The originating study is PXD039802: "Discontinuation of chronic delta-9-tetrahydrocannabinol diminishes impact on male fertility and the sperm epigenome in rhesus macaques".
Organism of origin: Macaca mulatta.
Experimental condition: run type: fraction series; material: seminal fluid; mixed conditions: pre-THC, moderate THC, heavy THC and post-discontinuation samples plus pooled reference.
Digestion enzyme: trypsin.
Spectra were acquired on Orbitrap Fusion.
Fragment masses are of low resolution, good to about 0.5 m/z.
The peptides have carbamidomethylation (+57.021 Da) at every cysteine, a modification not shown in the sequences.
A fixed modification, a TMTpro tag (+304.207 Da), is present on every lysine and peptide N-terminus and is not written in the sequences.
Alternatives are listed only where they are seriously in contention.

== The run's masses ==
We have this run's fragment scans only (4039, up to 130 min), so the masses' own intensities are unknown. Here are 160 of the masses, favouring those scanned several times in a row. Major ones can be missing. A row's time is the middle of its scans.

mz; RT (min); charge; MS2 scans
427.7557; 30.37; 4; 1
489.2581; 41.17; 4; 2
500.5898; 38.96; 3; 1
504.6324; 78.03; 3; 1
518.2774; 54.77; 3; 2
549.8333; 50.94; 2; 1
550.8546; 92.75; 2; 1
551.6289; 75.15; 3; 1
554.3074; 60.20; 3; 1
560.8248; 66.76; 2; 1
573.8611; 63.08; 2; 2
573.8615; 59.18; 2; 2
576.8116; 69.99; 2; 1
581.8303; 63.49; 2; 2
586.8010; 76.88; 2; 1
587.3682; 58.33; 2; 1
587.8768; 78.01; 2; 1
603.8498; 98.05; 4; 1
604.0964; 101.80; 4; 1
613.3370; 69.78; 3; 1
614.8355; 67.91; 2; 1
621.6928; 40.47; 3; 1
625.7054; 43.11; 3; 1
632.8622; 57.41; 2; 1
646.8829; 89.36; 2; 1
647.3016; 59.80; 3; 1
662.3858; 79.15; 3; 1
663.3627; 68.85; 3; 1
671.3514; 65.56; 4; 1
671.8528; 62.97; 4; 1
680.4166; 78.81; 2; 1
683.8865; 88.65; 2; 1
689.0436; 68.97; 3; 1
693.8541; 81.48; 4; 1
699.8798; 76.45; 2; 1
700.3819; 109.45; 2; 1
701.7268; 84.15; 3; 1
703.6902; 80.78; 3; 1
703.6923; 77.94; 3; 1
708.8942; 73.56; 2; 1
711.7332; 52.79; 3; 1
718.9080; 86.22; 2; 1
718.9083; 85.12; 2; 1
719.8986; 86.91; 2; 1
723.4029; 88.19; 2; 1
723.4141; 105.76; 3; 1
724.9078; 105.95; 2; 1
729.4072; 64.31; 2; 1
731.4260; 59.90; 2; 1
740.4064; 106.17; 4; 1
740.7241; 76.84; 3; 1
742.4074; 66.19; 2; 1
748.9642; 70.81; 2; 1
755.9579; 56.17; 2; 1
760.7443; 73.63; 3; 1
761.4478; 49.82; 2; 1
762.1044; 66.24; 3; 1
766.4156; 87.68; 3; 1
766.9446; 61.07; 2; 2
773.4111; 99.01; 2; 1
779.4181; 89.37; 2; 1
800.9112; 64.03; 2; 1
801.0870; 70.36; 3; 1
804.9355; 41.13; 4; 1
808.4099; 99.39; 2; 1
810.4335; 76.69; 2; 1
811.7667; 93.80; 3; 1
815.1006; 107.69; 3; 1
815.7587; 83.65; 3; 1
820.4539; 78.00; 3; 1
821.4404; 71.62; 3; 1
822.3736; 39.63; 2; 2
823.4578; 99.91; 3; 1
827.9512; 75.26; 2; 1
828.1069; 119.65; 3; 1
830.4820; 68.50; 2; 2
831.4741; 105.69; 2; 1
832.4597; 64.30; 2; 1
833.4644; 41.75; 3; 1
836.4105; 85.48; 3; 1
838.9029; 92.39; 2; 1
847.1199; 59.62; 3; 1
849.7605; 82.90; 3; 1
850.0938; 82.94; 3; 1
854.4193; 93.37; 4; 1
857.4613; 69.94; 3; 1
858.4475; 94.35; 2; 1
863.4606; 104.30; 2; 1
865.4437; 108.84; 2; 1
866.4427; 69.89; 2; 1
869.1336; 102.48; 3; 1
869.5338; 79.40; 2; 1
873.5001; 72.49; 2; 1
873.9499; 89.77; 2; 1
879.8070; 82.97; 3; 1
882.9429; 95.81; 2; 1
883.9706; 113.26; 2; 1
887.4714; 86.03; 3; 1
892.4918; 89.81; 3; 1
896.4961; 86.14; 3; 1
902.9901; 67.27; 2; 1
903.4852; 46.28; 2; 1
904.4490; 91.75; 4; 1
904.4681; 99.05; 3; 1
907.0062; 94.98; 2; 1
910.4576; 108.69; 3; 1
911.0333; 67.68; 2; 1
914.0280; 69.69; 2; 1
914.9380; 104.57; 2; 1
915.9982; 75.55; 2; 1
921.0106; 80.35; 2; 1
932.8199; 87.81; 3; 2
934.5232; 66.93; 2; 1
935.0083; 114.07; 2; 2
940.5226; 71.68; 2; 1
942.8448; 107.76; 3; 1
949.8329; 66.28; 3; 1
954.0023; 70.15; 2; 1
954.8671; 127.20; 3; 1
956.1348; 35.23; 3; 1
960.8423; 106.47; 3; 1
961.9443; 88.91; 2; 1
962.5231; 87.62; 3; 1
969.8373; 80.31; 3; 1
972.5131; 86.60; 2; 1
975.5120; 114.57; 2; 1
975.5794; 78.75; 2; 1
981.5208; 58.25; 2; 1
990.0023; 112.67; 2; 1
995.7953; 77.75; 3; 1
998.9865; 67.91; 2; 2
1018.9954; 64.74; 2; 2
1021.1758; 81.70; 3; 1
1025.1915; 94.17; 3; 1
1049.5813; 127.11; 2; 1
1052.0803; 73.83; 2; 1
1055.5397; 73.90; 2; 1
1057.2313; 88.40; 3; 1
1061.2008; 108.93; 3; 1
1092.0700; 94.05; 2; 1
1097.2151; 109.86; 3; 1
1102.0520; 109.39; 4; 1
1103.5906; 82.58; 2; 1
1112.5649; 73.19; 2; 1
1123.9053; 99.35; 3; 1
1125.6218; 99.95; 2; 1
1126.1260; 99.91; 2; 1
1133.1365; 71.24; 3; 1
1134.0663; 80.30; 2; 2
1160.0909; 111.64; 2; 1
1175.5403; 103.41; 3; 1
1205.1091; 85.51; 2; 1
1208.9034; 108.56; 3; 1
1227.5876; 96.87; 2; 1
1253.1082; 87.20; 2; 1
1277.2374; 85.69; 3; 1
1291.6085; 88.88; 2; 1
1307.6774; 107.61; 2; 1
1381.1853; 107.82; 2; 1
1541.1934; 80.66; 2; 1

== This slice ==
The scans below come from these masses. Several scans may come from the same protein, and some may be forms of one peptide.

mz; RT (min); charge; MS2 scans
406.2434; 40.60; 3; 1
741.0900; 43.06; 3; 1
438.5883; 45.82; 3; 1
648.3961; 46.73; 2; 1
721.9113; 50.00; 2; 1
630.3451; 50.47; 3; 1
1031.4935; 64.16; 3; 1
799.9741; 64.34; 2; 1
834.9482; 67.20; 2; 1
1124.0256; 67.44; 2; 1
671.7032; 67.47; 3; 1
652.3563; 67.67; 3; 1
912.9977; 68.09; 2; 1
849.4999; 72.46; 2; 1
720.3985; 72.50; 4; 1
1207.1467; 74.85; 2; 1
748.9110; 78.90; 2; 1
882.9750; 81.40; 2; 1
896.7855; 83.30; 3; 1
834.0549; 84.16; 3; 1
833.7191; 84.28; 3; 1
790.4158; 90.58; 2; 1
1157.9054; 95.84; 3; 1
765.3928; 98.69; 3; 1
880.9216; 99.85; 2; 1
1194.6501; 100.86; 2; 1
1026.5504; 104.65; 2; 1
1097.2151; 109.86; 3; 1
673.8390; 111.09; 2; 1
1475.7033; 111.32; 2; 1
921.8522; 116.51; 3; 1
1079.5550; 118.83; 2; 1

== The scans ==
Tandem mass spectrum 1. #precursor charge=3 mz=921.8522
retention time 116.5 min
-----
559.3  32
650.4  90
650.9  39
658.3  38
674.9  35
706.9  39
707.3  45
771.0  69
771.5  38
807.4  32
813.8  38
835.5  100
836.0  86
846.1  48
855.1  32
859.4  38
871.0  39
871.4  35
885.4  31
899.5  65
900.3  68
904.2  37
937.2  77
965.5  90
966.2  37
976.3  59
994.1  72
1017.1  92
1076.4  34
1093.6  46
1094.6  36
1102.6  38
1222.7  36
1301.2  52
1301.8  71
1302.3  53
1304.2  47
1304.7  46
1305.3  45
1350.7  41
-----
Matched peaks: no assignments
Candidates: unidentified

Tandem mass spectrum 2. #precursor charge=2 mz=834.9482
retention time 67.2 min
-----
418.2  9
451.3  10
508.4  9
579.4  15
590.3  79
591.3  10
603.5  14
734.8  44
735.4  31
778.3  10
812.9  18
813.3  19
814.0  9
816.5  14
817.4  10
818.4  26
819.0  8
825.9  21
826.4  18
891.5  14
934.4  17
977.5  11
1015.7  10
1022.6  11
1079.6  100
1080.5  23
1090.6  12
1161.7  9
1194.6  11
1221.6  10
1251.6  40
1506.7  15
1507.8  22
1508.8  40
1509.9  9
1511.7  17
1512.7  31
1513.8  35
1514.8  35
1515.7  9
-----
Matched peaks: 735.4 (y7), 891.5 (y9), 1022.6 (y10), 1079.6 (y11), 1194.6 (y12), 1251.6 (y13), 418.2 (b1), 590.3 (b3), 778.3 (b5), 934.4 (b7), 1221.6 (b10), 816.5 (y8-H2O), 818.4 (b6-NH3), 825.9 (precursor-H2O^2+), 591.3 (b3 13C), 1080.5 (y11 13C)
Candidates:
#1 LGDGMGVSTVTATR - 99%

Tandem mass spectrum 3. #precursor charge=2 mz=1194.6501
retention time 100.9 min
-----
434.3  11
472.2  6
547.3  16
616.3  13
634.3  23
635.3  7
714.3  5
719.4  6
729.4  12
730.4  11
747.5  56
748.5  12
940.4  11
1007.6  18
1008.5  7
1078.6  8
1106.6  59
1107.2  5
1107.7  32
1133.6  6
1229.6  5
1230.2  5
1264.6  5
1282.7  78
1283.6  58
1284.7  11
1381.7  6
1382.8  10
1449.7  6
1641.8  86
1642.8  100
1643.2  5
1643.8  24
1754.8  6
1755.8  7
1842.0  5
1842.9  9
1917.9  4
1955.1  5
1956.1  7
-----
Matched peaks: 472.2 (y4), 714.3 (y6), 940.4 (y8), 1282.7 (y12), 1381.7 (y13), 1641.8 (y15), 1754.8 (y16), 1842.0 (y17), 1955.1 (y18), 434.3 (b1), 547.3 (b2), 634.3 (b3), 747.5 (b4), 1007.6 (b6), 1106.6 (b7), 1264.6 (y12-H2O), 616.3 (b3-H2O), 729.4 (b4-H2O), 719.4 (a4), 1078.6 (a7), 635.3 (b3 13C), 748.5 (b4 13C), 1008.5 (b6 13C), 1283.6 (y12 13C), 1642.8 (y15 13C), 1755.8 (y16 13C)
Candidates:
#1 ELSLPYVPSGTPELEVPTR - 99%

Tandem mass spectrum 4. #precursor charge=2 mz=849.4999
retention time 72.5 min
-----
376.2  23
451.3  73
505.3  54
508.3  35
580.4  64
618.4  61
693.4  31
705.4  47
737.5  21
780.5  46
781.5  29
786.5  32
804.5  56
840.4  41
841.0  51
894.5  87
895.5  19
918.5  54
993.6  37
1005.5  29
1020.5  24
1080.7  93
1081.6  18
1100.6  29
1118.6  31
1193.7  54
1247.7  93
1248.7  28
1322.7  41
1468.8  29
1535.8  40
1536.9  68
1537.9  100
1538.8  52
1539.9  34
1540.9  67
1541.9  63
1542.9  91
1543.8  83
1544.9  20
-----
Matched peaks: 451.3 (y1), 580.4 (y2), 693.4 (y3), 780.5 (y4), 894.5 (y5), 993.6 (y6), 1080.7 (y7), 1193.7 (y8), 1322.7 (y9), 376.2 (b1), 505.3 (b2), 618.4 (b3), 705.4 (b4), 804.5 (b5), 918.5 (b6), 1005.5 (b7), 1118.6 (b8), 1247.7 (b9), 786.5 (b5-H2O), 1100.6 (b8-H2O), 840.4 (precursor-H2O^2+), 781.5 (y4 13C), 895.5 (y5 13C), 1081.6 (y7 13C), 1248.7 (b9 13C)
Candidates:
#1 AELSVNSLEK - 99%

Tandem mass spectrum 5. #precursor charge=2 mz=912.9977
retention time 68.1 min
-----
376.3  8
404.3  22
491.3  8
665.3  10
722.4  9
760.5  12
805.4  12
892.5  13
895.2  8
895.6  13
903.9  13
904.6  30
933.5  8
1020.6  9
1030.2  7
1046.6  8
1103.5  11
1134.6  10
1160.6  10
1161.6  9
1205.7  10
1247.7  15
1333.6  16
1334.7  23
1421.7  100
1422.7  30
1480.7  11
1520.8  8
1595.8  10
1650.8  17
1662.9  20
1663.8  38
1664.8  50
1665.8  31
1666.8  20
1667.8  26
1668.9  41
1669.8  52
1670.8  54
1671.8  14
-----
Matched peaks: 805.4 (y7), 933.5 (y8), 1046.6 (y9), 1103.5 (y10), 1160.6 (y11), 1247.7 (y12), 1334.7 (y13), 1421.7 (y14), 404.3 (b1), 491.3 (b2), 665.3 (b4), 722.4 (b5), 892.5 (b7), 1020.6 (b8), 1134.6 (b9), 1205.7 (b10), 1333.6 (b11), 1480.7 (b12), 1650.8 (b14), 1520.8 (b13-NH3), 376.3 (a1), 903.9 (precursor-H2O^2+), 1161.6 (y11 13C), 1422.7 (y14 13C)
Candidates:
#1 VSSSGGLQNAQFGIR - 99%

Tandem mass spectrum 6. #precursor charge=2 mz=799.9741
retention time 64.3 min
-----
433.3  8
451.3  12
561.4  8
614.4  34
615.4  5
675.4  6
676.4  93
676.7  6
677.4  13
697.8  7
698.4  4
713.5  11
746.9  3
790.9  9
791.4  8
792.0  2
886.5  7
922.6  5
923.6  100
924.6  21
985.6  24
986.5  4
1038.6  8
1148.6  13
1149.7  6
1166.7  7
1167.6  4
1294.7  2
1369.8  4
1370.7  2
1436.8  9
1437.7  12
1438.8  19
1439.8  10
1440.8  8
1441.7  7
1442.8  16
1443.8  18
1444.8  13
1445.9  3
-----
Matched peaks: 451.3 (y1), 614.4 (y2), 713.5 (y3), 923.6 (y5), 1038.6 (y6), 1166.7 (y7), 561.4 (b2), 676.4 (b3), 886.5 (b5), 985.6 (b6), 1148.6 (b7), 790.9 (precursor-H2O^2+), 615.4 (y2 13C), 924.6 (y5 13C), 986.5 (b6 13C), 1167.6 (y7 13C)
Candidates:
#1 QQDPLVYK - 99%

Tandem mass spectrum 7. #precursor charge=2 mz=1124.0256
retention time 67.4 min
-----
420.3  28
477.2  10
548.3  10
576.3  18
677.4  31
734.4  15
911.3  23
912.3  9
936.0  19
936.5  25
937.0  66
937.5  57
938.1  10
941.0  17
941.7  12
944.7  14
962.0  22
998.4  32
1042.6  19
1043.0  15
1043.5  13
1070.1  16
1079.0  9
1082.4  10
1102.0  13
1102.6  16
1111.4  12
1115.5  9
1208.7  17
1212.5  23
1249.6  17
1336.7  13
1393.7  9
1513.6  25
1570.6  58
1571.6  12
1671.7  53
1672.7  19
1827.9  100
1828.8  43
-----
Matched peaks: 911.3 (y8), 998.4 (y9), 1111.4 (y10), 1212.5 (y11), 1513.6 (y14), 1570.6 (y15), 1671.7 (y16), 1827.9 (y18), 420.3 (b1), 477.2 (b2), 576.3 (b3), 677.4 (b4), 734.4 (b5), 1249.6 (b10), 1336.7 (b11), 1393.7 (b12), 548.3 (a3), 912.3 (y8 13C), 1571.6 (y15 13C), 1672.7 (y16 13C), 1828.8 (y18 13C)
Candidates:
#1 DGVTGPGFTLSGSCCQGSR - 99%

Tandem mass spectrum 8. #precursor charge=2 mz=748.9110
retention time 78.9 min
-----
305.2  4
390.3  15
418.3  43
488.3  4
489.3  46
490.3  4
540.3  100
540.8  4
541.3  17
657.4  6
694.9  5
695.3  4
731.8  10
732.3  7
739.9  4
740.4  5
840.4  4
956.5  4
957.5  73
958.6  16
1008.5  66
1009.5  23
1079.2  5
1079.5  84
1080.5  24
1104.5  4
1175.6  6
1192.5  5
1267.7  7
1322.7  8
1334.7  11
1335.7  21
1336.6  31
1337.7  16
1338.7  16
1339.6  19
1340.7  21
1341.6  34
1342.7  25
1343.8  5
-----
Matched peaks: 540.3 (y4), 840.4 (y7), 1008.5 (y9), 1079.5 (y10), 540.8 (y10^2+), 418.3 (b1), 489.3 (b2), 657.4 (b4), 957.5 (b7), 1104.5 (b8), 1175.6 (b9), 1322.7 (b10), 305.2 (y2-NH3), 390.3 (a1), 739.9 (precursor-H2O^2+), 490.3 (b2 13C), 958.6 (b7 13C), 1009.5 (y9 13C), 1080.5 (y10 13C)
Candidates:
#1 IAPANADFAFR - 99%

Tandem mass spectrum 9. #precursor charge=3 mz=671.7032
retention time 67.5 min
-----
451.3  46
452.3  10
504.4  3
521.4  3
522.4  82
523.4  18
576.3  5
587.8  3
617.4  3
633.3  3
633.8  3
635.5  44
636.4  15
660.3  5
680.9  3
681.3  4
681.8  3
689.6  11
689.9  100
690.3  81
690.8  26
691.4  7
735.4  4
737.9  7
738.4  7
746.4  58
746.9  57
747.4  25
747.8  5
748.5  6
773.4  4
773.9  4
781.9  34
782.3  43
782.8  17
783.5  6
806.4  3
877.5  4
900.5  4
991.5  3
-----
Matched peaks: 451.3 (y1), 522.4 (y2), 635.5 (y3), 735.4 (b4), 806.4 (b5), 877.5 (b6), 991.5 (b7), 576.3 (b8^2+), 633.3 (b9^2+), 689.9 (b10^2+), 746.4 (b11^2+), 782.3 (b12^2+), 504.4 (y2-H2O), 617.4 (y3-H2O), 680.9 (b10-H2O^2+), 452.3 (y1 13C), 523.4 (y2 13C), 636.4 (y3 13C)
Candidates:
#1 EATEAANCNLLAK - 99%

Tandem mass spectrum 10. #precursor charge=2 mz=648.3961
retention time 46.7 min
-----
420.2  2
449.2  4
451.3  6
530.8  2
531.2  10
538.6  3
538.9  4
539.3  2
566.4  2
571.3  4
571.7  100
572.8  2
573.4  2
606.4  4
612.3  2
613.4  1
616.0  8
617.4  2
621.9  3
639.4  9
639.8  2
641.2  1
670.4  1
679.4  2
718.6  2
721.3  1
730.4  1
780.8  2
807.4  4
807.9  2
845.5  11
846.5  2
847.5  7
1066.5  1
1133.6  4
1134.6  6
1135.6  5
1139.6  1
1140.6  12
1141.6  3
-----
Matched peaks: 451.3 (y1), 847.5 (y5), 449.2 (b2), 845.5 (b6), 639.4 (precursor-H2O^2+), 846.5 (b6 13C)
Candidates:
#1 GSPAIDK - 90%

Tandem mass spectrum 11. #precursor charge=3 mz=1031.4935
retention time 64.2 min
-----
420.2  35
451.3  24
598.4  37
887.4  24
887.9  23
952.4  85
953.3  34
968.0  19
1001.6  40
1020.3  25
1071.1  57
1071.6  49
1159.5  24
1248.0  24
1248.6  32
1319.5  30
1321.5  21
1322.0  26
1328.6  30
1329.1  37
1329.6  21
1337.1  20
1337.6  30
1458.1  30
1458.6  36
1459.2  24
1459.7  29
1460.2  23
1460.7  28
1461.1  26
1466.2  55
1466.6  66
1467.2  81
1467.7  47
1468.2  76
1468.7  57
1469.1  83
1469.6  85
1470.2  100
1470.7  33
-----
Matched peaks: 451.3 (y1), 598.4 (y2), 1001.6 (y5), 1159.5 (y7), 1319.5 (y8), 1071.1 (y12^2+), 1337.6 (y16^2+), 420.2 (b1), 952.4 (b5), 887.4 (b9^2+), 1248.0 (b15^2+), 1322.0 (b16^2+), 953.3 (b5 13C)
Candidates:
#1 DQECDKFNQCGTCNEFK - 90%

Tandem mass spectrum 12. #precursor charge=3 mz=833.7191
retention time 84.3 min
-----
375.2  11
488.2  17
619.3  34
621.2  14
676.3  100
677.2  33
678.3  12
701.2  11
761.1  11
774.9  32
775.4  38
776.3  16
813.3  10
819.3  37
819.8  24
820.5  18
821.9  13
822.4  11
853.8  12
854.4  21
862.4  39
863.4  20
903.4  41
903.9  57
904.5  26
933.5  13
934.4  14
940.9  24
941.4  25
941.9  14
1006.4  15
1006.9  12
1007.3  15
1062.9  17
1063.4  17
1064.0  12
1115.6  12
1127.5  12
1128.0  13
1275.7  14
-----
Matched peaks: 375.2 (y3), 488.2 (y4), 619.3 (y5), 676.3 (y6), 775.4 (y7), 862.4 (y8), 933.5 (y9), 819.3 (b12^2+), 940.9 (b15^2+), 1006.4 (b16^2+), 1062.9 (b17^2+), 1128.0 (b18^2+), 774.9 (b11-H2O^2+), 853.8 (b13-H2O^2+), 903.4 (b14-H2O^2+), 677.2 (y6 13C), 776.3 (y7 13C), 863.4 (y8 13C)
Candidates:
#1 NQASCGSCYSFASVGMLEAR - 90%

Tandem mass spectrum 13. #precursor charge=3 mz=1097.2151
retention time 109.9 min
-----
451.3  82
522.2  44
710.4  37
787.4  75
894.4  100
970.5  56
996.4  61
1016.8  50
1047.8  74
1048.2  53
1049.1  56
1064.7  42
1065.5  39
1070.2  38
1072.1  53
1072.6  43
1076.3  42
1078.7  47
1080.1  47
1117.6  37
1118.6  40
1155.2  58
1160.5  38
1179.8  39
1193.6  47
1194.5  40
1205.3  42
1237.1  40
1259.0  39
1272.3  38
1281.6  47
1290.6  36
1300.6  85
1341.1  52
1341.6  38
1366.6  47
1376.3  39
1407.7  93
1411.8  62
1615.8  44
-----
Matched peaks: 451.3 (y1), 522.2 (y2), 710.4 (y4), 970.5 (y6), 1117.6 (y7), 1407.7 (y22^2+), 1193.6 (b8), 1160.5 (b18^2+), 1194.5 (b8 13C)
Candidates:
#1 AVDFQEAQSYADDNSLLFMETSAK isolated at M+1 - 45%
#2 AVDFQEAQSYADDN(deam)SLLFMETSAK - 25%
#3 AVDFQEAQ(deam)SYADDNSLLFMETSAK - 10%

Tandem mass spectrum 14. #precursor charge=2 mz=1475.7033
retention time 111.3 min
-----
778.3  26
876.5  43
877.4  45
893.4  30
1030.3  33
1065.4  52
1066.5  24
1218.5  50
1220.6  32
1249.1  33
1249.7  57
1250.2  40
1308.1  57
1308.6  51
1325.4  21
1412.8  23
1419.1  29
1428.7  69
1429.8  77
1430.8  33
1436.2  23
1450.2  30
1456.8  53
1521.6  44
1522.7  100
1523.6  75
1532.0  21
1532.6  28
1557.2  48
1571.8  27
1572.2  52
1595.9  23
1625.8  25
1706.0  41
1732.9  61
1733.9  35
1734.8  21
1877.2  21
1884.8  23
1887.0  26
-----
Matched peaks: no assignments
Candidates: no confident match

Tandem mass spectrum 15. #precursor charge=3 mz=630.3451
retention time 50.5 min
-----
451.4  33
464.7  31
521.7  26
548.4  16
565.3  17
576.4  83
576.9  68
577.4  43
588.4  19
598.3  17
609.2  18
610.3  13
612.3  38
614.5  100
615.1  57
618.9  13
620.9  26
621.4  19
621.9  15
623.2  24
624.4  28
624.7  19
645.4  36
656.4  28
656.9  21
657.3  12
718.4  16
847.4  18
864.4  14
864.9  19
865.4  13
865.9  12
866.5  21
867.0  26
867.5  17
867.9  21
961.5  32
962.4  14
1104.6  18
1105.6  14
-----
Matched peaks: 451.4 (y1), 588.4 (y2), 645.4 (y3), 464.7 (y5^2+), 718.4 (b4), 847.4 (b5), 961.5 (b6), 624.4 (precursor-H2O^3+), 962.4 (b6 13C)
Candidates:
#1 TSPQENPWGHK - 99%

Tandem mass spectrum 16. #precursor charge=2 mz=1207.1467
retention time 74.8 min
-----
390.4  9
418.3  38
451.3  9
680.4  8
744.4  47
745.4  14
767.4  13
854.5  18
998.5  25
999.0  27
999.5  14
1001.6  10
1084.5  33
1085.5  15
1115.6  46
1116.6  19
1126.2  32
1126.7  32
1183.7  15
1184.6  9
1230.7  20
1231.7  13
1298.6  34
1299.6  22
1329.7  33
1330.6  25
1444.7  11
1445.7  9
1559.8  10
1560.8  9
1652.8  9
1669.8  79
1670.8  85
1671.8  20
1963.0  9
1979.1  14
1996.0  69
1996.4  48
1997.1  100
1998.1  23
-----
Matched peaks: 451.3 (y1), 680.4 (y3), 767.4 (y4), 854.5 (y5), 1001.6 (y6), 1115.6 (y7), 1230.7 (y8), 1329.7 (y9), 1444.7 (y10), 1669.8 (y12), 1996.0 (y15), 998.5 (y15^2+), 418.3 (b1), 744.4 (b4), 1084.5 (b7), 1183.7 (b8), 1298.6 (b9), 1559.8 (b11), 1963.0 (b15), 1652.8 (y12-NH3), 1979.1 (y15-NH3), 390.4 (a1), 745.4 (b4 13C), 1085.5 (b7 13C), 1116.6 (y7 13C), 1184.6 (b8 13C), 1231.7 (y8 13C), 1299.6 (b9 13C), 1330.6 (y9 13C), 1445.7 (y10 13C), 1560.8 (b11 13C), 1670.8 (y12 13C)
Candidates:
#1 LPTQPQDVDNFSSTQK - 99%

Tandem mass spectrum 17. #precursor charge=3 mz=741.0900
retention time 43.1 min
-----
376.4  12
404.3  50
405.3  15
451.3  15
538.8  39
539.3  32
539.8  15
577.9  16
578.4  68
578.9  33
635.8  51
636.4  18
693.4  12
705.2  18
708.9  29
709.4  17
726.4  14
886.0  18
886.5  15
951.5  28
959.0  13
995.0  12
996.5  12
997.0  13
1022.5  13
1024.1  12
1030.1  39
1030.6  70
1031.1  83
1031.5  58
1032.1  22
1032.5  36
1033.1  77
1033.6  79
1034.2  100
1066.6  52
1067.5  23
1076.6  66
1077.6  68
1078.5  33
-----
Matched peaks: 451.3 (y1), 635.8 (y6^2+), 693.4 (y7^2+), 951.5 (b6), 1066.6 (b7), 886.0 (b11^2+), 578.4 (a3), 1067.5 (b7 13C)
Candidates:
#1 TVTTEDDSGQKK - 90%

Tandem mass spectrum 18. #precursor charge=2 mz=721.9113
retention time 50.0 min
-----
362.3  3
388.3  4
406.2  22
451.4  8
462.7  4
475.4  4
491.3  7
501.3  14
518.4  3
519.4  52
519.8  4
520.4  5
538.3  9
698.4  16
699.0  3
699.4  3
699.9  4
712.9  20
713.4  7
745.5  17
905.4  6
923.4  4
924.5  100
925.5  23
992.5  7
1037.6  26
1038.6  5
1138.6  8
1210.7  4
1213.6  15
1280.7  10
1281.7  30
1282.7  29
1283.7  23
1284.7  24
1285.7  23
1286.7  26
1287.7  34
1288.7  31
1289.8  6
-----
Matched peaks: 451.4 (y1), 538.3 (y2), 698.4 (y3), 924.5 (y5), 462.7 (y5^2+), 1037.6 (y6), 519.8 (y6^2+), 406.2 (b1), 519.4 (b2), 745.5 (b4), 905.4 (b5), 992.5 (b6), 501.3 (b2-H2O), 491.3 (a2), 712.9 (precursor-H2O^2+), 925.5 (y5 13C), 1038.6 (y6 13C)
Candidates:
#1 TLPECSK - 99%

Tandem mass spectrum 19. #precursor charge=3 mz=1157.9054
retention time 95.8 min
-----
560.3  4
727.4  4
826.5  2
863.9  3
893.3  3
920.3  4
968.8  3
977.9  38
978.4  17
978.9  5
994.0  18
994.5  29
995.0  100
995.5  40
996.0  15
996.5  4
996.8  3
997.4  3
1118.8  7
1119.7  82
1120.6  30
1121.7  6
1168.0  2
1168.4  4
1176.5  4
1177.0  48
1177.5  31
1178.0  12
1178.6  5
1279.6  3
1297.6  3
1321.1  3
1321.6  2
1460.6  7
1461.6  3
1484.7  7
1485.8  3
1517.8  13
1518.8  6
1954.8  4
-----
Matched peaks: 727.4 (y3), 826.5 (y4), 1119.7 (y7), 560.3 (y7^2+), 1517.8 (y10), 1297.6 (b9), 1460.6 (b10), 920.3 (b13^2+), 1954.8 (b14), 977.9 (b14^2+), 1177.0 (b17^2+), 1279.6 (b9-H2O), 1168.0 (b17-H2O^2+), 1120.6 (y7 13C), 1461.6 (b10 13C), 1518.8 (y10 13C)
Candidates:
#1 ESELCSSSIYHQNDPWDPPVVFEK - 90%

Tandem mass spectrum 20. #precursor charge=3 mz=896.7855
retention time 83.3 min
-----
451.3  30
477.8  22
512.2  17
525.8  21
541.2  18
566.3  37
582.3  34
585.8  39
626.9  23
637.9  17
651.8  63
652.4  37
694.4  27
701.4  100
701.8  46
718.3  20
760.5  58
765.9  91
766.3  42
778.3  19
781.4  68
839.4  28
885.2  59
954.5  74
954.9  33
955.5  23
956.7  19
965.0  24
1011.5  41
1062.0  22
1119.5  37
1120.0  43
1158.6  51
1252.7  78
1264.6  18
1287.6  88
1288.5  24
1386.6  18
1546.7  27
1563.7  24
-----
Matched peaks: 451.3 (y1), 566.3 (y2), 694.4 (y3), 781.4 (y4), 1011.5 (y6), 1158.6 (y7), 1287.6 (y8), 1386.6 (y9), 965.0 (y14^2+), 760.5 (b4), 477.8 (b6^2+), 651.8 (b9^2+), 701.4 (b10^2+), 765.9 (b11^2+), 839.4 (b12^2+), 954.9 (b14^2+), 1062.0 (b16^2+), 1120.0 (b17^2+), 1288.5 (y8 13C)
Candidates:
#1 ILNN(deam)GHSFNVEFDDSQDK - 85%
#2 ILN(deam)NGHSFNVEFDDSQDK - 10%

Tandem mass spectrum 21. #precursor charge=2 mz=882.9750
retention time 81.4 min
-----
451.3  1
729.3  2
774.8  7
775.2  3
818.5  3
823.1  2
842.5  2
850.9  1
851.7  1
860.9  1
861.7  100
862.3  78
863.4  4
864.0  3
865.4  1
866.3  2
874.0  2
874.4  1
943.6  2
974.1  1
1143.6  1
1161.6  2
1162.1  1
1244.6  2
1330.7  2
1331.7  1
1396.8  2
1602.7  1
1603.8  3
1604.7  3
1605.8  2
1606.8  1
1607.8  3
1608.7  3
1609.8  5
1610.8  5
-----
Matched peaks: 1396.8 (b10), 874.0 (precursor-H2O^2+)
Candidates:
#1 SETSITLSWSPPR - 90%

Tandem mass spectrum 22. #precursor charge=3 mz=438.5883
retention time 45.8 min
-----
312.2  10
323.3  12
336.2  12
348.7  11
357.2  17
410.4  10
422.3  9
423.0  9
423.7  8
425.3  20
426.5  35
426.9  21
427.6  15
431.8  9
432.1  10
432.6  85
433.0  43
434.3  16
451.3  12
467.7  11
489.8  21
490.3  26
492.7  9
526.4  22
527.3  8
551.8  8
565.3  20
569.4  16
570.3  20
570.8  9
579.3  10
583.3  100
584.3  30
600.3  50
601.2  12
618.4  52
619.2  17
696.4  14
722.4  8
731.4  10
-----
Matched peaks: 312.2 (y2), 425.3 (y3), 583.3 (y5), 696.4 (y6), 348.7 (y6^2+), 434.3 (b1), 618.4 (b3), 731.4 (b4), 570.3 (b8^2+), 600.3 (b3-H2O), 432.6 (precursor-H2O^3+), 584.3 (y5 13C), 601.2 (b3-H2O 13C), 619.2 (b3 13C)
Candidates:
#1 EPSLGTLHR - 99%

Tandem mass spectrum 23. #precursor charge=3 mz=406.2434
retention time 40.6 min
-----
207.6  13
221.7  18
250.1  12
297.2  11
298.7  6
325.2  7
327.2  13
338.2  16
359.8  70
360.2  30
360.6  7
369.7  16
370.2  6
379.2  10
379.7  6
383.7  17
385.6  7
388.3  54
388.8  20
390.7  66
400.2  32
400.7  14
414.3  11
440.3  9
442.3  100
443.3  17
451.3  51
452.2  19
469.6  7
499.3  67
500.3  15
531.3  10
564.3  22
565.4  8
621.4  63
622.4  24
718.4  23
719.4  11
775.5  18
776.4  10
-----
Matched peaks: 338.2 (y2), 451.3 (y3), 564.3 (y4), 621.4 (y5), 718.4 (y6), 359.8 (y6^2+), 775.5 (y7), 388.3 (y7^2+), 442.3 (b1), 221.7 (b1^2+), 499.3 (b2), 250.1 (b2^2+), 298.7 (b3^2+), 327.2 (b4^2+), 383.7 (b5^2+), 440.3 (b6^2+), 414.3 (a1), 400.2 (precursor-H2O^3+), 443.3 (b1 13C), 452.2 (y3 13C), 500.3 (b2 13C), 565.4 (y4 13C), 622.4 (y5 13C), 719.4 (y6 13C), 776.4 (y7 13C)
Candidates:
#1 HGPGLIYR - 99%

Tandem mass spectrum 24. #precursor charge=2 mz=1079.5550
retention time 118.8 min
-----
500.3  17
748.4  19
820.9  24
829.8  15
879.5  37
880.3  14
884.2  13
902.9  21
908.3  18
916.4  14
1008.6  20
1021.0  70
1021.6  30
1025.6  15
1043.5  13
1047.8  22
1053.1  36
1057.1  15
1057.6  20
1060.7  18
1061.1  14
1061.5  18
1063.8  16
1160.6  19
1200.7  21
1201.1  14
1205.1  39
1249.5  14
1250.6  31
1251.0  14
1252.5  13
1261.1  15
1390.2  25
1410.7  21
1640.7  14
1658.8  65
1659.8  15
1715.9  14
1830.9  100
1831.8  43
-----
Matched peaks: 500.3 (y5), 908.3 (y8), 1021.6 (y9), 879.5 (b5), 1008.6 (b6), 1250.6 (b8), 1410.7 (b9), 1658.8 (b11), 1715.9 (b12), 1830.9 (b13), 1640.7 (b11-H2O), 748.4 (y7 or b4-H2O), 880.3 (b5 13C), 1659.8 (b11 13C), 1831.8 (b13 13C)
Candidates:
#1 YNLAIEELCTFGDPIV - 99%

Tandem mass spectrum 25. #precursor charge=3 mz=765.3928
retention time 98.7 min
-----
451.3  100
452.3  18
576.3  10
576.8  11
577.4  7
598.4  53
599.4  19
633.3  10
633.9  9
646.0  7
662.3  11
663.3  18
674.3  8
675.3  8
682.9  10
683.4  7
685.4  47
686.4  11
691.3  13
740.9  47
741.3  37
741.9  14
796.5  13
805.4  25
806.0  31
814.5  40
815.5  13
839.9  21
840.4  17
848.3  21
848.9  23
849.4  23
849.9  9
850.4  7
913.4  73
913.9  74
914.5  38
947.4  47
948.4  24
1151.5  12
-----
Matched peaks: 451.3 (y1), 598.4 (y2), 685.4 (y3), 814.5 (y4), 646.0 (y8^2+), 674.3 (y9^2+), 662.3 (b3), 848.3 (b4), 947.4 (b5), 1151.5 (b7), 576.3 (b7^2+), 633.9 (b8^2+), 691.3 (b9^2+), 740.9 (b10^2+), 805.4 (b11^2+), 849.4 (b12^2+), 839.9 (b12-H2O^2+), 796.5 (y4-H2O or b11-H2O^2+), 913.4 (y5 or b13-H2O^2+), 452.3 (y1 13C), 599.4 (y2 13C), 686.4 (y3 13C), 815.5 (y4 13C), 948.4 (b5 13C)
Candidates:
#1 DNQWVGFDDVESFK - 99%

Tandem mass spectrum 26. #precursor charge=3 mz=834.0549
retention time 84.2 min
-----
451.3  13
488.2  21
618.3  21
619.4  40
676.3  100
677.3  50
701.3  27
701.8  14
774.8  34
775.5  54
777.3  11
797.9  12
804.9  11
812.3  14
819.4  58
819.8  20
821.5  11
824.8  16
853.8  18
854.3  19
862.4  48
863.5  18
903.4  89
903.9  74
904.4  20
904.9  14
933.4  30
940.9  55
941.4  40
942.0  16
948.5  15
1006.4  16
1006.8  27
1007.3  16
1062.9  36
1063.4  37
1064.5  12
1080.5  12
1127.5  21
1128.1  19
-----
Matched peaks: 488.2 (y4), 619.4 (y5), 676.3 (y6), 775.5 (y7), 862.4 (y8), 933.4 (y9), 1080.5 (y10), 618.3 (b3), 819.4 (b12^2+), 940.9 (b15^2+), 1006.4 (b16^2+), 1063.4 (b17^2+), 1127.5 (b18^2+), 701.3 (b10-H2O^2+), 774.8 (b11-H2O^2+), 853.8 (b13-H2O^2+), 903.4 (b14-H2O^2+), 677.3 (y6 13C), 863.5 (y8 13C)
Candidates:
#1 NQASCGSCYSFASVGMLEAR isolated at M+1 - 90%

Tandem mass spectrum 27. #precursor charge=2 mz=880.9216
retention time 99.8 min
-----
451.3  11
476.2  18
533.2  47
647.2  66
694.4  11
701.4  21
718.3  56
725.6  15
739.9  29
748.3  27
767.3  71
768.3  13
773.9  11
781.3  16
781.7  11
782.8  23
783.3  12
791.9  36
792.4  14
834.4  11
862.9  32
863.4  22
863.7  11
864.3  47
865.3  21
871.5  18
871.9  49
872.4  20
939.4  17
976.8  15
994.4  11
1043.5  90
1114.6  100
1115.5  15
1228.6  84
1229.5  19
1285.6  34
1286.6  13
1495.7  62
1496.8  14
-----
Matched peaks: 476.2 (y4), 533.2 (y5), 647.2 (y6), 718.3 (y7), 994.4 (y9), 767.3 (b4), 1043.5 (b6), 1114.6 (b7), 1228.6 (b8), 1285.6 (b9), 1495.7 (b11), 701.4 (y7-NH3), 863.4 (y8-H2O), 864.3 (y8-NH3), 871.9 (precursor-H2O^2+), 768.3 (b4 13C), 865.3 (y8-NH3 13C), 1115.5 (b7 13C), 1229.5 (b8 13C), 1286.6 (b9 13C), 1496.8 (b11 13C)
Candidates:
#1 MMAEIYANGPISC - 99%

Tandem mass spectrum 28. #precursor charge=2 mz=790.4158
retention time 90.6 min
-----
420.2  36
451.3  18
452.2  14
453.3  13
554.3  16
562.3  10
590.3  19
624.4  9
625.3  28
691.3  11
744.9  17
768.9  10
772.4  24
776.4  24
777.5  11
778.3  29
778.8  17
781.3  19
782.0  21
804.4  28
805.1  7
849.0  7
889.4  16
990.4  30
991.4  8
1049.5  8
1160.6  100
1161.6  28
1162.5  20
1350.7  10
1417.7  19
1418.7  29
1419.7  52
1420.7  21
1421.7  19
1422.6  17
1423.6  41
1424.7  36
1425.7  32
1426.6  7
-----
Matched peaks: 691.3 (y5), 804.4 (y6), 990.4 (y8), 1160.6 (y10), 420.2 (b1), 590.3 (b3), 776.4 (b5), 889.4 (b6), 1049.5 (b7), 562.3 (a3), 781.3 (precursor-H2O^2+), 777.5 (b5 13C), 991.4 (y8 13C), 1161.6 (y10 13C)
Candidates:
#1 DGIGEICLWGR - 99%

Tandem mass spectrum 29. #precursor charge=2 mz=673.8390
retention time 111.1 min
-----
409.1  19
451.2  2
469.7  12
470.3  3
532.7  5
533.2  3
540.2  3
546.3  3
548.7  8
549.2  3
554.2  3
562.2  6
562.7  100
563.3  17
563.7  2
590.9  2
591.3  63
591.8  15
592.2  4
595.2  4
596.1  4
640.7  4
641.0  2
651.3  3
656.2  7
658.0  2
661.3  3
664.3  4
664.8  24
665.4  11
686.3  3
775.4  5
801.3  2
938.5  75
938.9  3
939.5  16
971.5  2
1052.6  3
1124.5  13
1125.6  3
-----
Matched peaks: 409.1 (y3), 686.3 (y5), 801.3 (y6), 971.5 (y8), 546.3 (b3), 661.3 (b4), 775.4 (b5), 938.5 (b6), 1124.5 (b7), 554.2 (y4-H2O), 664.8 (precursor-H2O^2+), 1125.6 (b7 13C)
Candidates:
#1 AGLDNYWGF - 99%

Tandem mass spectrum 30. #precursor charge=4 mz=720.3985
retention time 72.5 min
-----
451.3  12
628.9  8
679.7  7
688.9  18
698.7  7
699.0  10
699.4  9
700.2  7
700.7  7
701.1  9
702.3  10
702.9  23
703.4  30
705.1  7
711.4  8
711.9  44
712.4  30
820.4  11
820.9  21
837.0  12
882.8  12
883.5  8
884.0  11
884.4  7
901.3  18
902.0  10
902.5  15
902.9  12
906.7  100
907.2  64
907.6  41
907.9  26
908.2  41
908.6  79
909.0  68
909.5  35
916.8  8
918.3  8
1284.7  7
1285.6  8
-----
Matched peaks: no assignments
Candidates: not identified

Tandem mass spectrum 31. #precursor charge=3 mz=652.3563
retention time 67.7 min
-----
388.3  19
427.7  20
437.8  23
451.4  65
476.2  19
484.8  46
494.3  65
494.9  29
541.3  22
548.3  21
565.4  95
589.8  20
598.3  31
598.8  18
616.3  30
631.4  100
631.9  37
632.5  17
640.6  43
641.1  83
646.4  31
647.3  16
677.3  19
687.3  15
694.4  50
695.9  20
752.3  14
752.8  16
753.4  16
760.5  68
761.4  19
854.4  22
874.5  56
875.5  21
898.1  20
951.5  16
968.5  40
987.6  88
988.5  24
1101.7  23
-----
Matched peaks: 451.4 (y1), 565.4 (y2), 694.4 (y3), 854.4 (y4), 427.7 (y4^2+), 968.5 (y5), 484.8 (y5^2+), 541.3 (y6^2+), 598.3 (y7^2+), 548.3 (b2), 760.5 (b4), 874.5 (b5), 437.8 (b5^2+), 987.6 (b6), 494.3 (b6^2+), 1101.7 (b7), 631.4 (b8^2+), 677.3 (y3-NH3), 951.5 (y5-NH3), 646.4 (precursor-H2O^3+), 875.5 (b5 13C), 988.5 (b6 13C)
Candidates:
#1 ENVLNINCENK - 99%

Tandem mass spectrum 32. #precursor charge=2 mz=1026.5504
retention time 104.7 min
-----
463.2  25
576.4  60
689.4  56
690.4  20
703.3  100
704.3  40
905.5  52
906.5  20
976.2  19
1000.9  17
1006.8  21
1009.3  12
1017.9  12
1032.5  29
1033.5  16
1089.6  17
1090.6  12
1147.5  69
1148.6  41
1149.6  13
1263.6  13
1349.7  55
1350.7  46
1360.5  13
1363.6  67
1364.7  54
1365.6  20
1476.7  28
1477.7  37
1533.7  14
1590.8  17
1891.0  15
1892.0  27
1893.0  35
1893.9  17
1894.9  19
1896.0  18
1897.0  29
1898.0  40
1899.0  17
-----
Matched peaks: 703.3 (y6), 1032.5 (y9), 1147.5 (y10), 1363.6 (y12), 1476.7 (y13), 463.2 (b2), 576.4 (b3), 689.4 (b4), 905.5 (b6), 1349.7 (b10), 1533.7 (b12), 690.4 (b4 13C), 704.3 (y6 13C), 906.5 (b6 13C), 1033.5 (y9 13C), 1148.6 (y10 13C), 1350.7 (b10 13C), 1364.7 (y12 13C)
Candidates:
#1 SALITDDLTDAIICAR - 90%

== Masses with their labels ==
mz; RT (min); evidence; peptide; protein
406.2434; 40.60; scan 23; HGPGLIYR; AHSG
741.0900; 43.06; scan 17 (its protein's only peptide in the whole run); TVTTEDDSGQKK; SLC16A7 (rests on one peptide)
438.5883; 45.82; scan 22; EPSLGTLHR; Amine oxidase (G7MNG0)
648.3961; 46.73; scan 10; GSPAIDK; CHIT1
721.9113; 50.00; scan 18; TLPECSK; AFM
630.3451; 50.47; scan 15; TSPQENPWGHK; Amine oxidase (G7MNG0)
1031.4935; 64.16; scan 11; DQECDKFNQCGTCNEFK; CTSZ
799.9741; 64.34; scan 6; QQDPLVYK; ACSBG2
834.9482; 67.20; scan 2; LGDGMGVSTVTATR; ALPL
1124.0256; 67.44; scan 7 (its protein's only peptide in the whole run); DGVTGPGFTLSGSCCQGSR; LYPD3 (rests on one peptide)
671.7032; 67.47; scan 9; EATEAANCNLLAK; AHSG
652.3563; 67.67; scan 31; ENVLNINCENK; SLITRK2
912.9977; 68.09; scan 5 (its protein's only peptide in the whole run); VSSSGGLQNAQFGIR; NAGPA (rests on one peptide)
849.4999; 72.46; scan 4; AELSVNSLEK; CTSH
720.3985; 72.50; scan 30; unknown; -
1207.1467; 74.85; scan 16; LPTQPQDVDNFSSTQK; AFM
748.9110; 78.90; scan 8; IAPANADFAFR; SERPINA4
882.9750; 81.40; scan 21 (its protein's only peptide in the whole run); SETSITLSWSPPR; PTPRS (rests on one peptide)
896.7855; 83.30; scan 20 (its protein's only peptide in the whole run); ILNN(deam)GHSFNVEFDDSQDK (site uncertain); Carbonic anhydrase (G7MZP3) (rests on one peptide)
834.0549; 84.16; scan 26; NQASCGSCYSFASVGMLEAR isolated at M+1; CTSC
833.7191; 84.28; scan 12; NQASCGSCYSFASVGMLEAR; CTSC
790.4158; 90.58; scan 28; DGIGEICLWGR; ACSBG2
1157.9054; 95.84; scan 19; ESELCSSSIYHQNDPWDPPVVFEK; Amine oxidase (G7MNG0)
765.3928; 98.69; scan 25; DNQWVGFDDVESFK; CHIT1
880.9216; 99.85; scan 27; MMAEIYANGPISC; CTSZ
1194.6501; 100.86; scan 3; ELSLPYVPSGTPELEVPTR; CHIT1
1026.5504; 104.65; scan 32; SALITDDLTDAIICAR; Glycosyl hydrolases family 22 (GH22) domain-containing protein (A0A1D5Q6U0)
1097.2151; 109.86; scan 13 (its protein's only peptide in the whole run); AVDFQEAQSYADDNSLLFMETSAK isolated at M+1 (modification uncertain); RAB5A (rests on one peptide)
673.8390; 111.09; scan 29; AGLDNYWGF; Glycosyl hydrolases family 22 (GH22) domain-containing protein (A0A1D5Q6U0)
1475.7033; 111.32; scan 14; unknown; -
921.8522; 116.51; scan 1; unknown; -
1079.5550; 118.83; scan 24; YNLAIEELCTFGDPIV; CTSZ

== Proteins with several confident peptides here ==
- Scans 3, 10 and 25: 3 peptides of Chitotriosidase-1 (CHIT1, F7E1Y2). These scans cover residues 161-167, 343-356 and 399-417 of its 481 residues.
- Scans 6 and 28: 2 peptides of Long-chain-fatty-acid--CoA ligase ACSBG2 (ACSBG2, F6YKP9). These scans cover residues 429-439 and 568-575 of its 637 residues.
- Scans 9 and 23: 2 peptides of Alpha-2-HS-glycoprotein (AHSG, F6WRS6). These scans cover residues 21-28 and 201-213 of its 356 residues.
- Scans 11, 24 and 27: 3 peptides of Cathepsin Z (CTSZ, G7N4B3). These scans cover residues 161-177, 202-214 and 288-303 of its 303 residues.
- Scans 15, 19 and 22: 3 peptides of Amine oxidase (EGK_14339, G7MNG0). These scans cover residues 24-32, 584-594 and 633-656 of its 755 residues.
- Scans 16 and 18: 2 peptides of Afamin (AFM, A0A5F7ZHW4). These scans cover residues 22-37 and 82-88 of its 607 residues.
- Scans 29 and 32: 2 peptides of Glycosyl hydrolases family 22 (GH22) domain-containing protein (LOC698176, A0A1D5Q6U0). These scans cover residues 80-88 and 145-160 of its 194 residues.